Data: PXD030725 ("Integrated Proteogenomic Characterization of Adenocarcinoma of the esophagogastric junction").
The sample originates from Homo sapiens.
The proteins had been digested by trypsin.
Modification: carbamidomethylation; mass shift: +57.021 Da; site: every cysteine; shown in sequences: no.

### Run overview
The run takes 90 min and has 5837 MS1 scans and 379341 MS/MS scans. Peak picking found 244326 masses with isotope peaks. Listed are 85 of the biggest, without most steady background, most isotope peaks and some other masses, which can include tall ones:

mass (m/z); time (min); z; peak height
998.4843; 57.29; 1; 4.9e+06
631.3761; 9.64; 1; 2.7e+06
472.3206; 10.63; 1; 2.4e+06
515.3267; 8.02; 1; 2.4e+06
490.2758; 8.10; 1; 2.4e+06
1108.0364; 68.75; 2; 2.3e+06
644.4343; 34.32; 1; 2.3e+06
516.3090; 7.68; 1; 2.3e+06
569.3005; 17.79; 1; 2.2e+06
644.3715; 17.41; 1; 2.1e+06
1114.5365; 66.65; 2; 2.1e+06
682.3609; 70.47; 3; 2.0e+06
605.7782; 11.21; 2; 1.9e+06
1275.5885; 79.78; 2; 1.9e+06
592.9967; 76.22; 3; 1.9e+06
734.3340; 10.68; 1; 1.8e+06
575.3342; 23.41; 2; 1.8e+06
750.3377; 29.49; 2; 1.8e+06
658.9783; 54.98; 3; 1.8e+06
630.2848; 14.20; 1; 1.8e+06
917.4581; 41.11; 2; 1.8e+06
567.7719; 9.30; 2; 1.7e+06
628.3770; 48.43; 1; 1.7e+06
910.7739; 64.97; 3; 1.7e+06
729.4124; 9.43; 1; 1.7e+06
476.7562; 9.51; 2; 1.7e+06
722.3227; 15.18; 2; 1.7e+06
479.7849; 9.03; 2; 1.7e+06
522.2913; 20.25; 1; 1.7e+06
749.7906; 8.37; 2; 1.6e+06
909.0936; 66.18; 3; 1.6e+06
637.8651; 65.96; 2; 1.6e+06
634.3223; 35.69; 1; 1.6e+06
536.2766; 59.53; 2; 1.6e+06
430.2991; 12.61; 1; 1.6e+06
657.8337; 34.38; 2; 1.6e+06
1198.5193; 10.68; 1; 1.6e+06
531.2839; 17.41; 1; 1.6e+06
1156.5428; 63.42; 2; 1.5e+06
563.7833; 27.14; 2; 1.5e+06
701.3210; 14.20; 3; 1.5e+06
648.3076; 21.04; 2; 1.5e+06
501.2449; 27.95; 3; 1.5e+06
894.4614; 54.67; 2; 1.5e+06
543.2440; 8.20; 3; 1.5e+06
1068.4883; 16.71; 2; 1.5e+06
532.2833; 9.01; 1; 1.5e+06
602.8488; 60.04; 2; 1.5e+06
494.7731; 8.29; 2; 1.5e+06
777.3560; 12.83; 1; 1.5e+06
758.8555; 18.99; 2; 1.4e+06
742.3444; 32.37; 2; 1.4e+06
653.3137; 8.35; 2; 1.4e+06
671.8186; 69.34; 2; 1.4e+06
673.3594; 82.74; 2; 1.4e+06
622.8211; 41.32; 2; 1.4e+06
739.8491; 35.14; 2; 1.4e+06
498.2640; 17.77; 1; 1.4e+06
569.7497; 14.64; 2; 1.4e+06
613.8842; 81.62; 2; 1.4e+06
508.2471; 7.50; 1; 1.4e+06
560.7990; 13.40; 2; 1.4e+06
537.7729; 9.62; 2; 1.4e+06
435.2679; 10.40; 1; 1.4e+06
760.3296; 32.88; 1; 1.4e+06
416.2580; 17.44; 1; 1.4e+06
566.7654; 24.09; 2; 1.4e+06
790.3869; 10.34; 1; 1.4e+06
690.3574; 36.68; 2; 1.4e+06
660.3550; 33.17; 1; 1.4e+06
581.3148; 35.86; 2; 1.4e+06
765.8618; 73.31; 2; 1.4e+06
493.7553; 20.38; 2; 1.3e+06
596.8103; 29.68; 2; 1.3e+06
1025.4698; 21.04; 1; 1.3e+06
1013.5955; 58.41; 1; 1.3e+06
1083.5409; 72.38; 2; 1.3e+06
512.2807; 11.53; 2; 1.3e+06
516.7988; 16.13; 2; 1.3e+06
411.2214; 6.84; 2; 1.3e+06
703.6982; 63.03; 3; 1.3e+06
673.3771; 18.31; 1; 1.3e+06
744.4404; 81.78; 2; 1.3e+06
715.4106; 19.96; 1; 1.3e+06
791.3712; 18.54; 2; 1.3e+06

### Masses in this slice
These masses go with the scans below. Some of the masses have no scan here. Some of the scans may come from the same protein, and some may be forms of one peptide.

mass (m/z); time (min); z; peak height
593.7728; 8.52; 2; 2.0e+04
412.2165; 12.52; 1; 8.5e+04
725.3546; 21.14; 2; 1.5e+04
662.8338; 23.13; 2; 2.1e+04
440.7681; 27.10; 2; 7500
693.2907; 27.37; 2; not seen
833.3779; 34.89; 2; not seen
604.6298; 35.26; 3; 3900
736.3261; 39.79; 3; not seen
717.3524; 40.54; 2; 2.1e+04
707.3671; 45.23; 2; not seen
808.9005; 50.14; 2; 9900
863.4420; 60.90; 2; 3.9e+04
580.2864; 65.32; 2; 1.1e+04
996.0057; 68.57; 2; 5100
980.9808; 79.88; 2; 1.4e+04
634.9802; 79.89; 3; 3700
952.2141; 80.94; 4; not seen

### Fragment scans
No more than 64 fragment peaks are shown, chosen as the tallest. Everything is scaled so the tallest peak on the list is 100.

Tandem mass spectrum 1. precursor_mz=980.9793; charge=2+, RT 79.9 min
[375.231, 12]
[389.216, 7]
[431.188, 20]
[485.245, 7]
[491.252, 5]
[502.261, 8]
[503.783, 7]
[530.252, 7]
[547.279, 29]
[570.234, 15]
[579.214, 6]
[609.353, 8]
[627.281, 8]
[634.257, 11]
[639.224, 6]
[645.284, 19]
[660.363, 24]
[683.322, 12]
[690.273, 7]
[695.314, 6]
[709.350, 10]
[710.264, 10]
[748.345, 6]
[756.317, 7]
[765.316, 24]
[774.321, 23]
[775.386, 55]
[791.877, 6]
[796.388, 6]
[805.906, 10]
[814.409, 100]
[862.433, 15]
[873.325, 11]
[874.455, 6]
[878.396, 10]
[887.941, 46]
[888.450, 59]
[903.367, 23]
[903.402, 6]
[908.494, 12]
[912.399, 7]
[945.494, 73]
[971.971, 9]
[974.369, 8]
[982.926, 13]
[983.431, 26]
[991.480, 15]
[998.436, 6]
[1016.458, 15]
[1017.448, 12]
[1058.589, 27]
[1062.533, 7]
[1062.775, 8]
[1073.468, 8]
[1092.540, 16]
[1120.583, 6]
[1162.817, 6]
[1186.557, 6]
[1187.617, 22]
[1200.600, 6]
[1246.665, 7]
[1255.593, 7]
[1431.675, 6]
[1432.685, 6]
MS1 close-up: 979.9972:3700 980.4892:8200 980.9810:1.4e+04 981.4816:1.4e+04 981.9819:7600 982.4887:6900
Assigned peaks: 375.231 (y3) | 431.188 (b4) | 502.261 (a5) | 530.252 (b5) | 547.279 (y5) | 570.234 (int PVDEE) | 627.281 (b6-18) | 645.284 (b6) | 660.363 (y6) | 683.322 (int PVDEEL) | 756.317 (b7-18) | 774.321 (b7) | 775.386 (y7) | 805.906 (y15-17^2) | 814.409 (y15^2) | 887.941 (y16^2) | 888.450 (y16^2 13C) | 903.367 (b8) | 945.494 (y9) | 971.971 (precursor-18^2) | 998.436 (b9-18) | 1016.458 (b9) | 1058.589 (y10) | 1073.468 (b10) | 1186.557 (b11) | 1187.617 (y11) | 1431.675 (y13) | 1432.685 (y13 13C)
Candidate: ADFPVDEELGLDLGDLSR [confident]
Source protein: Protein disulfide-isomerase A2 (PDIA2, Q13087)

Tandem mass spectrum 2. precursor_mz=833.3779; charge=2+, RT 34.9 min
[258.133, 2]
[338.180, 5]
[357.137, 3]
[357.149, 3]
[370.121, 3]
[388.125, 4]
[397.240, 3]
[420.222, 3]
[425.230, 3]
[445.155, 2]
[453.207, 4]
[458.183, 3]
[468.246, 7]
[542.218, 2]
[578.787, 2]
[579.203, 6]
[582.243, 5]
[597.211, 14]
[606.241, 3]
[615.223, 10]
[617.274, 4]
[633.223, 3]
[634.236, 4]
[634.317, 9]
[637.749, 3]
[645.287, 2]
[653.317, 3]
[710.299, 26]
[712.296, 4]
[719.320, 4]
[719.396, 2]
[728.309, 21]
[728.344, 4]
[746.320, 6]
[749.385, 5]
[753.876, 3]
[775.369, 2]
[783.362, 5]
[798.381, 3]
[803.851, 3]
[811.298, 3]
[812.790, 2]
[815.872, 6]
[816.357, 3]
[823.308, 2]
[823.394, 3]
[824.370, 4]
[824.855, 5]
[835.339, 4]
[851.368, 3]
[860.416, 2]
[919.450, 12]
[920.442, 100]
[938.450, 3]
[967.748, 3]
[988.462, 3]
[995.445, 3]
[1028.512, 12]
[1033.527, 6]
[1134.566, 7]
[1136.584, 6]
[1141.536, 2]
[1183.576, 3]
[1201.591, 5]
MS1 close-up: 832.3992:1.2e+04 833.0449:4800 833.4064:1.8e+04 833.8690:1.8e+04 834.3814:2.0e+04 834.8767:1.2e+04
Assigned peaks: 338.180 (y2) | 370.121 (b3-18) | 445.155 (b4) | 453.207 (y3) | 468.246 (int PIQE) | 582.243 (y4) | 615.223 (b6-18) | 710.299 (y5) | 728.309 (b7-18) | 746.320 (b7) | 823.394 (y6) | 824.370 (precursor-18^2) | 824.855 (precursor-17^2) | 920.442 (y7) | 938.450 (b9-18) | 1033.527 (y8) | 1134.566 (y9)
Candidate: EEEGSTIPIQEDYR [confident]
Source protein: CD27 antigen (CD27, P26842)

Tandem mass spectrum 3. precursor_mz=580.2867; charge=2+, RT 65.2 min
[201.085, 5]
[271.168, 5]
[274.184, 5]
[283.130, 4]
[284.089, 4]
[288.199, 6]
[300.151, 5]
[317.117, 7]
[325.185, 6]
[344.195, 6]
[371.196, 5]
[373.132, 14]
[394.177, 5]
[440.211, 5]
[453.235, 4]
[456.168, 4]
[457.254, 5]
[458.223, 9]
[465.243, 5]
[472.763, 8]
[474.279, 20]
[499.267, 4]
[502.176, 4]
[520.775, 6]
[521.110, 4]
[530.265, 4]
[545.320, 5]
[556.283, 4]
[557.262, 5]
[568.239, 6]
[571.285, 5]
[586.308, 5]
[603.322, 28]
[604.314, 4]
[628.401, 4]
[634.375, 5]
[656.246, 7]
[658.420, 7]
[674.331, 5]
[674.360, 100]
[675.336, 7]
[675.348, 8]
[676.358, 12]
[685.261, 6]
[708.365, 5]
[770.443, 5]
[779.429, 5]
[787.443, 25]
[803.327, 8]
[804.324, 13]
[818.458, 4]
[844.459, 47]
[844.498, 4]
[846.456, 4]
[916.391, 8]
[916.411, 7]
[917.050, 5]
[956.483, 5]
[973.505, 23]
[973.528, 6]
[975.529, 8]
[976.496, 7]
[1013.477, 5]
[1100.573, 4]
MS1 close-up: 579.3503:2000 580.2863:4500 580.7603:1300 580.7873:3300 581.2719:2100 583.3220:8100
Assigned peaks: 201.085 (int AE) | 288.199 (y2) | 373.132 (b4) | 457.254 (y3-17) | 474.279 (y3) | 571.285 (precursor-18^2) | 603.322 (y4) | 674.360 (y5) | 787.443 (y6) | 844.459 (y7) | 956.483 (y8-17) | 973.505 (y8)
Candidate: DAEGIAEWLR [confident]
Source protein: Protein disulfide-isomerase A2 (PDIA2, Q13087)

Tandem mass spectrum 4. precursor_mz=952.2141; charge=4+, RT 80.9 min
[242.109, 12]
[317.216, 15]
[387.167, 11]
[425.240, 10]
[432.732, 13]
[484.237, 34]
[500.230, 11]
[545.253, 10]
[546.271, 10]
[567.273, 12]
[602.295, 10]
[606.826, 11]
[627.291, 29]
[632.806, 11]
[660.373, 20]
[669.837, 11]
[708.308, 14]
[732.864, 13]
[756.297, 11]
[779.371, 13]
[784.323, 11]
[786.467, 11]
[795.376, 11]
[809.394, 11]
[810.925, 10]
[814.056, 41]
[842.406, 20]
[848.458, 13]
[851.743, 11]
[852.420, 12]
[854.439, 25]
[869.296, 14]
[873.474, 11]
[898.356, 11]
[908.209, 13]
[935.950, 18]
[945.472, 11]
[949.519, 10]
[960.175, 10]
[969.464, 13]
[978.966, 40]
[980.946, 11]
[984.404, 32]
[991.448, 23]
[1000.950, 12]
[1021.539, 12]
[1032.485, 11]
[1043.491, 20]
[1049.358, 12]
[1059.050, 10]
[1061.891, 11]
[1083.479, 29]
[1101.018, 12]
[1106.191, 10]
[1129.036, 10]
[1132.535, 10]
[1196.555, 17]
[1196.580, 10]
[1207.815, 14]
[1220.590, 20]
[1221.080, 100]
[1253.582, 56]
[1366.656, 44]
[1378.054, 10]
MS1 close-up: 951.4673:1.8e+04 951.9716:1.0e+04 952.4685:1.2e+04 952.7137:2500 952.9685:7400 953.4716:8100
Assigned peaks: 317.216 (y3) | 484.237 (int PSGLE) | 627.291 (b12^2) | 660.373 (y7) | 795.376 (b16-18^2) | 814.056 (y23^3) | 842.406 (y16^2) | 851.743 (y24^3) | 854.439 (y9) | 969.464 (y10) | 978.966 (y18^2) | 984.404 (b9) | 1043.491 (y19^2) | 1083.479 (b10) | 1132.535 (y11) | 1196.555 (b11) | 1220.590 (y23^2) | 1253.582 (b12) | 1366.656 (b13)
Candidate: VEMEDAHTAVIGLPSGLESWSFFAVYDGHAGSQVAK [fairly confident]
Source protein: Protein phosphatase 1A (PPM1A, P35813)

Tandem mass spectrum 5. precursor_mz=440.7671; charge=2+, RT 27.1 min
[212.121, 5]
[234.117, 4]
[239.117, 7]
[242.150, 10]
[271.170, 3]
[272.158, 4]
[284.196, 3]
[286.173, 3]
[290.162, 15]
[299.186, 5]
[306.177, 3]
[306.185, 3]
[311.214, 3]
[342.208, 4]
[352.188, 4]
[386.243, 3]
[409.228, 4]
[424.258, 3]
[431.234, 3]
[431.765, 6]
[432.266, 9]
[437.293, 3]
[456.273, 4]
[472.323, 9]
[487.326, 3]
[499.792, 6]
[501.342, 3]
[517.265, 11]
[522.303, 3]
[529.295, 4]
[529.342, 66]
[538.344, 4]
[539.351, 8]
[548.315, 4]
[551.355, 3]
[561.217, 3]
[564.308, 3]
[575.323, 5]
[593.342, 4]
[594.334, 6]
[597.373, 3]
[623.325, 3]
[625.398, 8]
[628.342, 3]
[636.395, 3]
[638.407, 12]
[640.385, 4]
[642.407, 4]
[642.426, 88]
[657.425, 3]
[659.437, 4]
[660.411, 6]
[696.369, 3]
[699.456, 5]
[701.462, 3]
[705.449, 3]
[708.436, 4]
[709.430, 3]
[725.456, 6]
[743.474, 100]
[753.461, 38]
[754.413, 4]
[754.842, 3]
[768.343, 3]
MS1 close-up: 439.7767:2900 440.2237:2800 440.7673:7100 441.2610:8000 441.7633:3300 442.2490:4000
Assigned peaks: 239.117 (b2) | 242.150 (int GLA) | 272.158 (int TLG) | 284.196 (int LGL) | 342.208 (y3-17) | 409.228 (b4) | 431.765 (precursor-18^2) | 432.266 (precursor-17^2) | 472.323 (y4) | 522.303 (b5) | 529.342 (y5) | 575.323 (b6-18) | 593.342 (b6) | 625.398 (y6-17) | 642.426 (y6) | 725.456 (y7-18) | 743.474 (y7)
Candidate: HTLGLALR [confident]
Source protein: Protein disulfide-isomerase A2 (PDIA2, Q13087)

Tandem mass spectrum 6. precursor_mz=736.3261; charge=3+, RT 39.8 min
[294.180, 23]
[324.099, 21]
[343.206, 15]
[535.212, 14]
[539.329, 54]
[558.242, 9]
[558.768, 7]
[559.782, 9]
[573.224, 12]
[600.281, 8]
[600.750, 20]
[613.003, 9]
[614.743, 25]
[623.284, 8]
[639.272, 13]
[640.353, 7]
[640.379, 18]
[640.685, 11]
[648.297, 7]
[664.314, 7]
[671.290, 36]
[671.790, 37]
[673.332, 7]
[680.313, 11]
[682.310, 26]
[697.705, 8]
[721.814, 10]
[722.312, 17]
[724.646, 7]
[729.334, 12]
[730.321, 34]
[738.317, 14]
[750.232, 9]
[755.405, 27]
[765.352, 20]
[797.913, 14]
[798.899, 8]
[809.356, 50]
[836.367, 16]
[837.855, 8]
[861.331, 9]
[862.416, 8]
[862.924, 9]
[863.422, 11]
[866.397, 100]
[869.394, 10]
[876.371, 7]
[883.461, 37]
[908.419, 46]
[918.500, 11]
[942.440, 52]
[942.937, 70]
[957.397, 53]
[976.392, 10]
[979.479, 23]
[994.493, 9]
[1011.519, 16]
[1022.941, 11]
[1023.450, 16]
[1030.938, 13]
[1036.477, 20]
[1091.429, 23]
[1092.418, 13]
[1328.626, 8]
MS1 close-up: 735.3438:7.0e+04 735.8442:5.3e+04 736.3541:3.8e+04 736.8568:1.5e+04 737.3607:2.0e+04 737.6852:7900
Assigned peaks: 294.180 (y2) | 324.099 (b2) | 558.768 (y9^2) | 614.743 (b9^2) | 664.314 (y11-17^2) | 671.290 (b10^2) | 671.790 (b10^2 13C) | 721.814 (b11^2) | 722.312 (b11^2 13C) | 730.321 (precursor-18^3) | 750.232 (b5) | 765.352 (y6) | 797.913 (y13^2) | 862.416 (y14^2) | 862.924 (y14^2 13C) | 863.422 (y14^2 13C2) | 866.397 (y7) | 942.440 (y15^2) | 942.937 (y15^2 13C) | 957.397 (b15^2) | 976.392 (b7) | 979.479 (y8) | 1030.938 (b16^2) | 1091.429 (b8)
Candidate: YCCEHLLDHITNNQDFK [confident]
Source protein: Protein phosphatase 1A (PPM1A, P35813)

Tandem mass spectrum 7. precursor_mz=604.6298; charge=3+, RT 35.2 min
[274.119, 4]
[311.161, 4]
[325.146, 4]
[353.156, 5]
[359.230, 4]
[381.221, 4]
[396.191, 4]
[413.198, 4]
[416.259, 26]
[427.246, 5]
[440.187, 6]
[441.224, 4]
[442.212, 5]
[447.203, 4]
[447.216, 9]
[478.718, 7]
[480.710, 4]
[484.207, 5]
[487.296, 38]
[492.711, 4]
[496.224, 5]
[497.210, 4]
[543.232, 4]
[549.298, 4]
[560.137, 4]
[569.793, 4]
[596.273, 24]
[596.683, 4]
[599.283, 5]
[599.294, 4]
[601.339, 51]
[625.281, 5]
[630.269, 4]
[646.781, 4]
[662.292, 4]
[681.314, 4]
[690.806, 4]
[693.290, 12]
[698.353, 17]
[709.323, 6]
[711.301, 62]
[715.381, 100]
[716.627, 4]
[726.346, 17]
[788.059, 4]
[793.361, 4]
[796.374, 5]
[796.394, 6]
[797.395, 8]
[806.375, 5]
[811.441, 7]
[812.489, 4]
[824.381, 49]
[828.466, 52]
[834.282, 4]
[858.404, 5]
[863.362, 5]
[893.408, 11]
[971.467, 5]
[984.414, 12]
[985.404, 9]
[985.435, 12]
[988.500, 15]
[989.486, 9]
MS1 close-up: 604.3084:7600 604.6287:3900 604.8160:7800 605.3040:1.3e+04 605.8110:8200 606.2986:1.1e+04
Assigned peaks: 274.119 (int IC) | 353.156 (b3) | 416.259 (y4) | 440.187 (b4) | 487.296 (y5) | 492.711 (b9^2) | 497.210 (b5) | 596.273 (b6) | 601.339 (y6) | 693.290 (b7-18) | 698.353 (y7-17) | 711.301 (b7) | 715.381 (y7) | 796.394 (a8) | 806.375 (b8-18) | 811.441 (y8-17) | 824.381 (b8) | 828.466 (y8) | 971.467 (y9-17) | 984.414 (b9) | 988.500 (y9)
Candidate: SQHSGVDICINNAGLAR [confident]
Source protein: Dehydrogenase/reductase SDR family member 11 (DHRS11, Q6UWP2)

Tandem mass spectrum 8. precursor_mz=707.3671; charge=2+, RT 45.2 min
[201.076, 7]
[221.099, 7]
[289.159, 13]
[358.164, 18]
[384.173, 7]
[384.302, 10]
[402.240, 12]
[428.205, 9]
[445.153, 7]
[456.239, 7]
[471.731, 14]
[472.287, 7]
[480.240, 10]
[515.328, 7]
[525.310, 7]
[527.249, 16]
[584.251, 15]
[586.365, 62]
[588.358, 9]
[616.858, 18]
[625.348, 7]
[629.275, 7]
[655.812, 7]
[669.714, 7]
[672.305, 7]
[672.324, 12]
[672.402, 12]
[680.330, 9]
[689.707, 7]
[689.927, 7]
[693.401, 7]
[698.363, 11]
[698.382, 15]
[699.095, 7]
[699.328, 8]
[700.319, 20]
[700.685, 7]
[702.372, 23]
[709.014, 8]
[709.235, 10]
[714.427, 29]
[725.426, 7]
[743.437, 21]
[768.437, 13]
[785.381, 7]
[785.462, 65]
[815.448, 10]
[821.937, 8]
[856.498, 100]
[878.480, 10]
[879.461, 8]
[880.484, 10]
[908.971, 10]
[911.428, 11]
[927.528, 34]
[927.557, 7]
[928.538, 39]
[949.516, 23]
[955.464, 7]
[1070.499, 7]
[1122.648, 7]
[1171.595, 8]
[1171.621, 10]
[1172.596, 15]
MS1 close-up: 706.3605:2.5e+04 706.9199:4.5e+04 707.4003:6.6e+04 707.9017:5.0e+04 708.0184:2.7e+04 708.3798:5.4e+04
Assigned peaks: 289.159 (y3) | 358.164 (b3) | 402.240 (y4) | 445.153 (int EDEA) | 515.328 (y5) | 586.365 (y6) | 629.275 (b6) | 698.363 (precursor-18^2) | 700.319 (b7) | 714.427 (y7) | 768.437 (y8-17) | 785.462 (y8) | 856.498 (y9) | 927.528 (y10) | 928.538 (y10 13C) | 1171.595 (y12)
Candidate: LEDEAAAQALIGGR [confident]
Source protein: Protein disulfide-isomerase A2 (PDIA2, Q13087)

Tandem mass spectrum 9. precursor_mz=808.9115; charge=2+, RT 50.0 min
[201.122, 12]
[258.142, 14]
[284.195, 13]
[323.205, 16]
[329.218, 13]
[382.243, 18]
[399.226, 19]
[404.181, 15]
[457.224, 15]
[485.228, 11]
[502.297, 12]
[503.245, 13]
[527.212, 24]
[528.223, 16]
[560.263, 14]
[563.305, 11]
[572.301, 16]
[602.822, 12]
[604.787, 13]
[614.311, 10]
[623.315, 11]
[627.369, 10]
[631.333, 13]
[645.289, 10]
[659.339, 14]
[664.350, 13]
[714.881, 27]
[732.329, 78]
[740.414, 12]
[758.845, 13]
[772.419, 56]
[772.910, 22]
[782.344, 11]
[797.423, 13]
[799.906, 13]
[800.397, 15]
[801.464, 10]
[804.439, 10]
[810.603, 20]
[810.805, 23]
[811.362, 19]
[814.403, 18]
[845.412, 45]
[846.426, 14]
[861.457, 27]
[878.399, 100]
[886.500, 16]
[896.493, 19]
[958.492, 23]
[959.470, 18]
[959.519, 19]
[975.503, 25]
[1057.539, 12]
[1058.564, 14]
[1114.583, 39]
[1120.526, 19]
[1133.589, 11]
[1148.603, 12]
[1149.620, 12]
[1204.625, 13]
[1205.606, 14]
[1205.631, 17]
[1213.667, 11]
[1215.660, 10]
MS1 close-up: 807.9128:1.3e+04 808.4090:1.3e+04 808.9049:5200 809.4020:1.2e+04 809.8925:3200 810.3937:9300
Assigned peaks: 404.181 (b5) | 485.228 (b6-18) | 503.245 (b6) | 560.263 (b7) | 645.289 (y5) | 659.339 (b8) | 732.329 (y6) | 772.419 (b9) | 799.906 (precursor-18^2) | 800.397 (precursor-17^2) | 845.412 (y7) | 958.492 (y8) | 1114.583 (y10) | 1213.667 (y11)
Candidate: SGSTAVGVLISPQHTY [fairly confident]
Source protein: Protein phosphatase 1A (PPM1A, P35813)

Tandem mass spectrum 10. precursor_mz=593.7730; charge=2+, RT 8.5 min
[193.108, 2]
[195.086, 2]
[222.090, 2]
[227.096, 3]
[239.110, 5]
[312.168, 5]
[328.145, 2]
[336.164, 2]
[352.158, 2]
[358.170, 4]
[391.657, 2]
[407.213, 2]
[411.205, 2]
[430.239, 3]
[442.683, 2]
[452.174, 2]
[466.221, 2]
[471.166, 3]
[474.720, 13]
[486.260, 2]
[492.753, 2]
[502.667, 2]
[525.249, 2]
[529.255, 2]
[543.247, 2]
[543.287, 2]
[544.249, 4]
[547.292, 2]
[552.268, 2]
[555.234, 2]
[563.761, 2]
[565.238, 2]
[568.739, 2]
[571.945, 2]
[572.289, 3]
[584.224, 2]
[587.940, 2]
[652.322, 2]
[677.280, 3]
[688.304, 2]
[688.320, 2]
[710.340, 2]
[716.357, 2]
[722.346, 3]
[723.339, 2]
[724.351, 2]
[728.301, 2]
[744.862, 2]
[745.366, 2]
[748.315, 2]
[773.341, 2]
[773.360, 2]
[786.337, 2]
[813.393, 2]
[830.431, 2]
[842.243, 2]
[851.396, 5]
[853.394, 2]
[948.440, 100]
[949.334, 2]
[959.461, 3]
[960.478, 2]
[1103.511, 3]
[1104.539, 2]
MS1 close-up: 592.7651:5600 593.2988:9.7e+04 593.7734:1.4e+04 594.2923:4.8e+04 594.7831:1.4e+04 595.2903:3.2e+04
Assigned peaks: 239.110 (b2) | 312.168 (y3-17) | 336.164 (b3) | 430.239 (y4) | 466.221 (y8-17^2) | 474.720 (y8^2) | 543.247 (y9^2) | 722.346 (y6) | 851.396 (y7) | 948.440 (y8)
Candidate: THPEEYTGPR [confident]
Source protein: Protein disulfide-isomerase A2 (PDIA2, Q13087)

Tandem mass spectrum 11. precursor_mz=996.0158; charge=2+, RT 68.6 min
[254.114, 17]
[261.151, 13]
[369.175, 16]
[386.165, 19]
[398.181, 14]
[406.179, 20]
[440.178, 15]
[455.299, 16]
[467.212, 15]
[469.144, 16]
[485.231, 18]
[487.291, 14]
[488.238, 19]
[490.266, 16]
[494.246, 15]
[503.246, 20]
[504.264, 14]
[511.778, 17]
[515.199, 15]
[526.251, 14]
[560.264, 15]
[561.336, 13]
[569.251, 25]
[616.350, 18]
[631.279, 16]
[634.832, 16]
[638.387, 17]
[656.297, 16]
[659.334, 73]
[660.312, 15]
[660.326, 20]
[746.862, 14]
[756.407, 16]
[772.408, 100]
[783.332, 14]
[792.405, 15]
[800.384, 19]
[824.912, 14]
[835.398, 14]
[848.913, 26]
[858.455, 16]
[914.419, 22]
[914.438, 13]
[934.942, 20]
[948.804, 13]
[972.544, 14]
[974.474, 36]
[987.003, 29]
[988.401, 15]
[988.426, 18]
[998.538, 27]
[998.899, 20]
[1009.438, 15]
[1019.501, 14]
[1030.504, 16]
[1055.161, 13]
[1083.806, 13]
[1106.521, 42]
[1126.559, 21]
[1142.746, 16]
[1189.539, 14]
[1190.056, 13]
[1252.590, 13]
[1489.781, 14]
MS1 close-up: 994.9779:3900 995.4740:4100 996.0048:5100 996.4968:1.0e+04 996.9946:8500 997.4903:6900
Relative to scan 9, the neutral mass is about 374.21 Da heavier. The peaks in common include that scan's b6, b7, b8 and b9. Moved by the same mass: that scan's y5 to 1019.501 (y8 here), y6 to 1106.521 (y9 here).
Assigned peaks: 386.165 (b5-18) | 485.231 (b6-18) | 503.246 (b6) | 560.264 (b7) | 659.334 (b8) | 772.408 (b9) | 972.544 (b11) | 987.003 (precursor-18^2) | 1019.501 (y8) | 1106.521 (y9)
Candidate: SGSTAVGVLISPQHTYFIN [leaning]
Source protein: Protein phosphatase 1A (PPM1A, P35813), if the peptide is right

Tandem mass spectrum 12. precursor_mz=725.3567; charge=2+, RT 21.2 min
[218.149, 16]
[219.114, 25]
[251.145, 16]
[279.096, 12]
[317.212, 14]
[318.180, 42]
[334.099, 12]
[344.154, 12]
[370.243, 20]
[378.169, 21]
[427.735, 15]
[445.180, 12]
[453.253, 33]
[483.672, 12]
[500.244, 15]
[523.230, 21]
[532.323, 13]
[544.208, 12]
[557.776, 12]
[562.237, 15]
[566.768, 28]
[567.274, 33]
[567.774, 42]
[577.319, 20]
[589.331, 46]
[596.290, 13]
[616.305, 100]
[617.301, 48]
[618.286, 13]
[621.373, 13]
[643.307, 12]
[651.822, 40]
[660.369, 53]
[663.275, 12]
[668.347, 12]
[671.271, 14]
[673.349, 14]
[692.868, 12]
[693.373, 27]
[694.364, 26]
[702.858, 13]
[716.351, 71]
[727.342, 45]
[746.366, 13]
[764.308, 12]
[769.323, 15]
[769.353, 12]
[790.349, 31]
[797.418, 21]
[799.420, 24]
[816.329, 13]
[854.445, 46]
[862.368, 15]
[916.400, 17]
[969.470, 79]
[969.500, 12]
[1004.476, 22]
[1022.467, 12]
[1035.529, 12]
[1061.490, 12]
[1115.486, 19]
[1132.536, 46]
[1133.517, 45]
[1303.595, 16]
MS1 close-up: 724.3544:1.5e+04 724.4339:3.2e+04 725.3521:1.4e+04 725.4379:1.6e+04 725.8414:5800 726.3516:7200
Compared with scan 4, the neutral mass is about 2356.13 Da lighter. Shared peaks include that scan's y3, y7, y9, y10 and y11.
Assigned peaks: 218.149 (y2) | 219.114 (b2) | 279.096 (int YD) | 317.212 (y3) | 318.180 (b3) | 344.154 (int AGSQ) | 427.735 (y9^2) | 557.776 (y11-18^2) | 566.768 (y11^2) | 567.274 (y11^2 13C) | 567.774 (y11^2 13C2) | 589.331 (y6) | 616.305 (y12^2) | 643.307 (b13-18^2) | 651.822 (y13^2) | 660.369 (y7) | 716.351 (precursor-18^2) | 790.349 (b7) | 797.418 (y8) | 854.445 (y9) | 969.470 (y10) | 1115.486 (b11-18) | 1132.536 (y11) | 1133.517 (b11) | 1303.595 (b13)
Candidate: FAVYDGHAGSQVAK [confident]
Source protein: Protein phosphatase 1A (PPM1A, P35813)

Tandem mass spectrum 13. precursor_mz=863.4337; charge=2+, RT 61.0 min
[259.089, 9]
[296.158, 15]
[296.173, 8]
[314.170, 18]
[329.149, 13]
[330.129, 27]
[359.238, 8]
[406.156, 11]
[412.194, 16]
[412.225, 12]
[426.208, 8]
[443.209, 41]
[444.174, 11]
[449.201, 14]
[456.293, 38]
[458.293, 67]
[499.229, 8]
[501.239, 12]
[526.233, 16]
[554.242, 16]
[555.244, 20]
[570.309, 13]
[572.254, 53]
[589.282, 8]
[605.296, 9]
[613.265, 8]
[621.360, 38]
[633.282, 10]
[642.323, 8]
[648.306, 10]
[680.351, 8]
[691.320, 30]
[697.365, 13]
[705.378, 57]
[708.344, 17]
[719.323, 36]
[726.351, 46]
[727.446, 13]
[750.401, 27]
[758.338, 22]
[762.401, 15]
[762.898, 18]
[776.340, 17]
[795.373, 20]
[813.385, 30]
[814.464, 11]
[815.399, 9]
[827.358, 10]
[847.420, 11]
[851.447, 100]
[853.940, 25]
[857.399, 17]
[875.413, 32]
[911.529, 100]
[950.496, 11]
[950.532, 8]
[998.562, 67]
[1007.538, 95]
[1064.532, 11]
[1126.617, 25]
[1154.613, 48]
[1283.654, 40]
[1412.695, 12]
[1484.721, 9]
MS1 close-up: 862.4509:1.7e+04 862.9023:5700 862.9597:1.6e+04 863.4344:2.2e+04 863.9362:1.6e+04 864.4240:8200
Assigned peaks: 296.158 (b3-18) | 314.170 (b3) | 330.129 (int AEE) | 443.209 (b4) | 458.293 (y4) | 554.242 (b5-18) | 572.254 (b5) | 621.360 (y5) | 642.323 (y11^2) | 719.323 (b6) | 750.401 (y6) | 758.338 (b7-18) | 776.340 (b7) | 847.420 (a8) | 851.447 (y7) | 857.399 (b8-18) | 875.413 (b8) | 950.532 (y8) | 1007.538 (y9) | 1154.613 (y10) | 1283.654 (y11) | 1412.695 (y12)
Candidate: ELAEEFGVTEYPTLK [confident]
Source protein: Protein disulfide-isomerase A2 (PDIA2, Q13087)
Probable second peptide in the scan: ISNPWQSPSGTLPALR (2+), giving 359.238 (y3) | 456.293 (y4) | 726.351 (b6) | 727.446 (y7) | 813.385 (b7) | 911.529 (y9) | 998.562 (y10) | 1126.617 (y11)

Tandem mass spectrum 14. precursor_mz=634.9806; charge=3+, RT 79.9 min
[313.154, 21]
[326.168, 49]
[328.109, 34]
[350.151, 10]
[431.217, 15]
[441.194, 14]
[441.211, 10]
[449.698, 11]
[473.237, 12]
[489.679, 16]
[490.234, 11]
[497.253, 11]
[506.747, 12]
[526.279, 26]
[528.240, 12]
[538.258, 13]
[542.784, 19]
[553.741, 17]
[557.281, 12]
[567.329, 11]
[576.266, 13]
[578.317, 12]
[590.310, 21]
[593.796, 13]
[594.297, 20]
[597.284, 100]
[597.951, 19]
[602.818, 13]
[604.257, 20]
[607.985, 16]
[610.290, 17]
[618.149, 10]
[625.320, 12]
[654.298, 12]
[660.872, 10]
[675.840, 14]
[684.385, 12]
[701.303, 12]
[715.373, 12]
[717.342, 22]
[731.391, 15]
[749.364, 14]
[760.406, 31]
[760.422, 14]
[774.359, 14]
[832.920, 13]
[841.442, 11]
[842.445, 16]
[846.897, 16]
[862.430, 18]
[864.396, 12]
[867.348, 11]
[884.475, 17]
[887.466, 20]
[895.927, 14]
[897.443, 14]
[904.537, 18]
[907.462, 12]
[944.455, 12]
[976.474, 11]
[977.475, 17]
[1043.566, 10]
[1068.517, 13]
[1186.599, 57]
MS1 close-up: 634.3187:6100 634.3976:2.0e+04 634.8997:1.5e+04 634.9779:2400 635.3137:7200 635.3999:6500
Assigned peaks: 326.168 (b3) | 431.217 (y6^2) | 441.194 (b4) | 593.796 (y9^2) | 597.284 (y14^3) | 717.342 (b6) | 846.897 (y13^2) | 976.474 (y7) | 1186.599 (y9)
Candidate: LPDDIYPIDFHWFPK [fairly confident]
Source protein: Intraflagellar transport protein 80 homolog (IFT80, Q9P2H3)

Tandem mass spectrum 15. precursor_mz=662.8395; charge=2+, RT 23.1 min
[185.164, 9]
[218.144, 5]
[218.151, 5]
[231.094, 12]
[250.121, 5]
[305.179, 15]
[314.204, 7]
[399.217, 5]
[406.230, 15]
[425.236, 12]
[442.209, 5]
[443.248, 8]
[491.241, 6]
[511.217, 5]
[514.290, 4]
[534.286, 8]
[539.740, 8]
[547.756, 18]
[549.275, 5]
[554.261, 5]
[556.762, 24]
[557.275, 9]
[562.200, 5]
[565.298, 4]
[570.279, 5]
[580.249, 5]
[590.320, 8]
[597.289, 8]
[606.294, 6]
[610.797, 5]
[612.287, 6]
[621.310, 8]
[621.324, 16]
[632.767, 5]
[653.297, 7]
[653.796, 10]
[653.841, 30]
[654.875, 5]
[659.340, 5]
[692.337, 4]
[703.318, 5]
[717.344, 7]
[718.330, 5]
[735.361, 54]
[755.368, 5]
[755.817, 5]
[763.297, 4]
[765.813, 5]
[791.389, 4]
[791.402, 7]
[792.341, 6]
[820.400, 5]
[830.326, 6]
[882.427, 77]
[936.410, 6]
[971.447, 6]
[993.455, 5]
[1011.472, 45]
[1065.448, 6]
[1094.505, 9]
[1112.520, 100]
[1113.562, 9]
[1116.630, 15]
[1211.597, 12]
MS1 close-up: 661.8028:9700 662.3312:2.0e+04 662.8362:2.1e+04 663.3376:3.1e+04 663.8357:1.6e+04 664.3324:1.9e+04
Assigned peaks: 185.164 (a2) | 218.151 (y2) | 231.094 (int TE) | 305.179 (y3) | 314.204 (b3) | 406.230 (y4) | 425.236 (b4-18) | 443.248 (b4) | 534.286 (y5) | 547.756 (y10-18^2) | 556.762 (y10^2) | 590.320 (b5) | 597.289 (y11-18^2) | 606.294 (y11^2) | 621.324 (y6) | 653.841 (precursor-18^2) | 717.344 (y7-18) | 718.330 (y7-17) | 735.361 (y7) | 791.389 (b7) | 882.427 (y8) | 993.455 (y9-18) | 1011.472 (y9) | 1094.505 (y10-18) | 1112.520 (y10) | 1211.597 (y11)
Candidate: LVTEFNSQTSAK [confident]
Source protein: Protein disulfide-isomerase A2 (PDIA2, Q13087)

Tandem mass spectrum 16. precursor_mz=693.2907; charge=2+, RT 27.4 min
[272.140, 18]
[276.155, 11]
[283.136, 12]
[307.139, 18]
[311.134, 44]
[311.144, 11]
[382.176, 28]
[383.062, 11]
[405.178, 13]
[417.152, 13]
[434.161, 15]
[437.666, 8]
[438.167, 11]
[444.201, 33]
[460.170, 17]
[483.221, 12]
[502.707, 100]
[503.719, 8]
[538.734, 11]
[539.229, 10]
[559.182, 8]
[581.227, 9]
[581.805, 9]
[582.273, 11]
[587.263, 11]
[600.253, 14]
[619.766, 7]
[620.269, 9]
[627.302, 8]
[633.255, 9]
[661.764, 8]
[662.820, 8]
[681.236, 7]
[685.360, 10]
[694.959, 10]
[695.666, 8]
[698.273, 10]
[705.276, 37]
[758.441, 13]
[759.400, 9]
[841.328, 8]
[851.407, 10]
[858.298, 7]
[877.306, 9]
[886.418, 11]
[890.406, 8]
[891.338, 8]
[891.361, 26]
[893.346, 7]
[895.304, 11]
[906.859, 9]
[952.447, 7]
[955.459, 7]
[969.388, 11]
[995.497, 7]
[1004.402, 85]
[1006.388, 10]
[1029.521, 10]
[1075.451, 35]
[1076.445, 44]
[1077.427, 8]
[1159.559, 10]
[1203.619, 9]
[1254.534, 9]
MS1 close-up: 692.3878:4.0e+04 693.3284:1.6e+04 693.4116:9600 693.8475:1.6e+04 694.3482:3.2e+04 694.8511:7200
Assigned peaks: 307.139 (y2) | 311.144 (b2) | 382.176 (b3) | 437.666 (y6-17^2) | 444.201 (y3) | 502.707 (y7^2) | 619.766 (y9^2) | 620.269 (y9^2 13C) | 698.273 (int P[Oxidation]WCTH) | 705.276 (y5) | 841.328 (b6) | 858.298 (int P[Oxidation]WCTHC) | 891.361 (y6) | 1004.402 (y7) | 1075.451 (y8) | 1076.445 (y8 13C)
Candidate: FYAP[Oxidation]WCTHCK [leaning]; alternatively FYAPW[Oxidation]CTHCK [doubtful]
The doubt is over which residue is modified.
Source protein: Protein disulfide-isomerase A2 (PDIA2, Q13087), if the peptide is right

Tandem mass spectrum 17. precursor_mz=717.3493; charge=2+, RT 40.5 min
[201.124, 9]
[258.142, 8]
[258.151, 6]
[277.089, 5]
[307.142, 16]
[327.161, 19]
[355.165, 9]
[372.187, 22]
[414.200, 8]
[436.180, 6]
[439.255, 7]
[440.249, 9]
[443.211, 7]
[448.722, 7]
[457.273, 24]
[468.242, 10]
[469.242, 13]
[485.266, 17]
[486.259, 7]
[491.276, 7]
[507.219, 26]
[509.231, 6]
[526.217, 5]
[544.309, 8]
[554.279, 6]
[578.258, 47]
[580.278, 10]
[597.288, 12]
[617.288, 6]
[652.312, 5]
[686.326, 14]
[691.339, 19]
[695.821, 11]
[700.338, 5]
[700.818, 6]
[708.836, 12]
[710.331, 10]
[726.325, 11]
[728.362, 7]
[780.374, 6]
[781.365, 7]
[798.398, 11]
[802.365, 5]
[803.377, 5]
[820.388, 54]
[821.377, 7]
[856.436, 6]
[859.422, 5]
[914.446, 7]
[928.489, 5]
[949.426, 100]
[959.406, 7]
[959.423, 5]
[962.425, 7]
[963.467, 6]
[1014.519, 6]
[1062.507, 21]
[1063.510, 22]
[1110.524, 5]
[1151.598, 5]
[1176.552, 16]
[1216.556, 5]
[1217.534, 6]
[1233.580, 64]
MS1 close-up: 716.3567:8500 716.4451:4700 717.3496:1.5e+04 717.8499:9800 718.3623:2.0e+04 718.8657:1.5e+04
Assigned peaks: 201.124 (b2) | 258.142 (b3) | 307.142 (y2) | 355.165 (b4-17) | 372.187 (b4) | 436.180 (y3) | 443.211 (int EELA) | 457.273 (a5) | 468.242 (b5-17) | 485.266 (b5) | 507.219 (y4) | 578.258 (y5) | 597.288 (b6-17) | 617.288 (y11^2) | 691.339 (y6) | 708.836 (precursor-17^2) | 726.325 (b7-17) | 802.365 (y7-18) | 820.388 (y7) | 856.436 (b8) | 949.426 (y8) | 1062.507 (y9) | 1063.510 (y9 13C) | 1110.524 (b11-17) | 1176.552 (y10) | 1216.556 (y11-17) | 1233.580 (y11)
Candidate: TVGNIEELAAECK [confident]
Source protein: Dehydrogenase/reductase SDR family member 11 (DHRS11, Q6UWP2)

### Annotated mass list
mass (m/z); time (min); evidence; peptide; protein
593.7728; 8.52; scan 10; THPEEYTGPR; PDIA2
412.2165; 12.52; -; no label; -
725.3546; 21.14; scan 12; FAVYDGHAGSQVAK; PPM1A
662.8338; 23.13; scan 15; LVTEFNSQTSAK; PDIA2
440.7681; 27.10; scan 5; HTLGLALR; PDIA2
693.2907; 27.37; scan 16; FYAP[Oxidation]WCTHCK (uncertain); PDIA2, if the peptide is right
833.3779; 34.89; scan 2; EEEGSTIPIQEDYR; CD27
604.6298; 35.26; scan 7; SQHSGVDICINNAGLAR; DHRS11
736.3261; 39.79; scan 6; YCCEHLLDHITNNQDFK; PPM1A
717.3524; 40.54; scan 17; TVGNIEELAAECK; DHRS11
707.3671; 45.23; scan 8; LEDEAAAQALIGGR; PDIA2
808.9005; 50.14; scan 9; SGSTAVGVLISPQHTY; PPM1A
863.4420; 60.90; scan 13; ELAEEFGVTEYPTLK; PDIA2
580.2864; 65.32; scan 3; DAEGIAEWLR; PDIA2
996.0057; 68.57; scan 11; SGSTAVGVLISPQHTYFIN (uncertain); PPM1A, if the peptide is right
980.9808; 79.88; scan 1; ADFPVDEELGLDLGDLSR; PDIA2
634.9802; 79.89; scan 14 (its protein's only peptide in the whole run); LPDDIYPIDFHWFPK; IFT80 (rests on one peptide)
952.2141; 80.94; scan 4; VEMEDAHTAVIGLPSGLESWSFFAVYDGHAGSQVAK; PPM1A

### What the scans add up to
- Scans 1, 3, 5, 8, 10, 13 and 15: 7 peptides of Protein disulfide-isomerase A2 (PDIA2, Q13087). These scans cover residues 50-57, 107-121, 129-148, 158-171, 232-249 and 258-269 of its 525 residues. Scan 16 may belong here too.
- Scans 4, 6, 9 and 12: 4 peptides of Protein phosphatase 1A (PPM1A, P35813). These scans cover residues 34-86 and 125-140 of its 382 residues. Scan 11 may belong here too.
- Scans 7 and 17: 2 peptides of Dehydrogenase/reductase SDR family member 11 (DHRS11, Q6UWP2). These scans cover residues 44-56 and 86-102 of its 260 residues.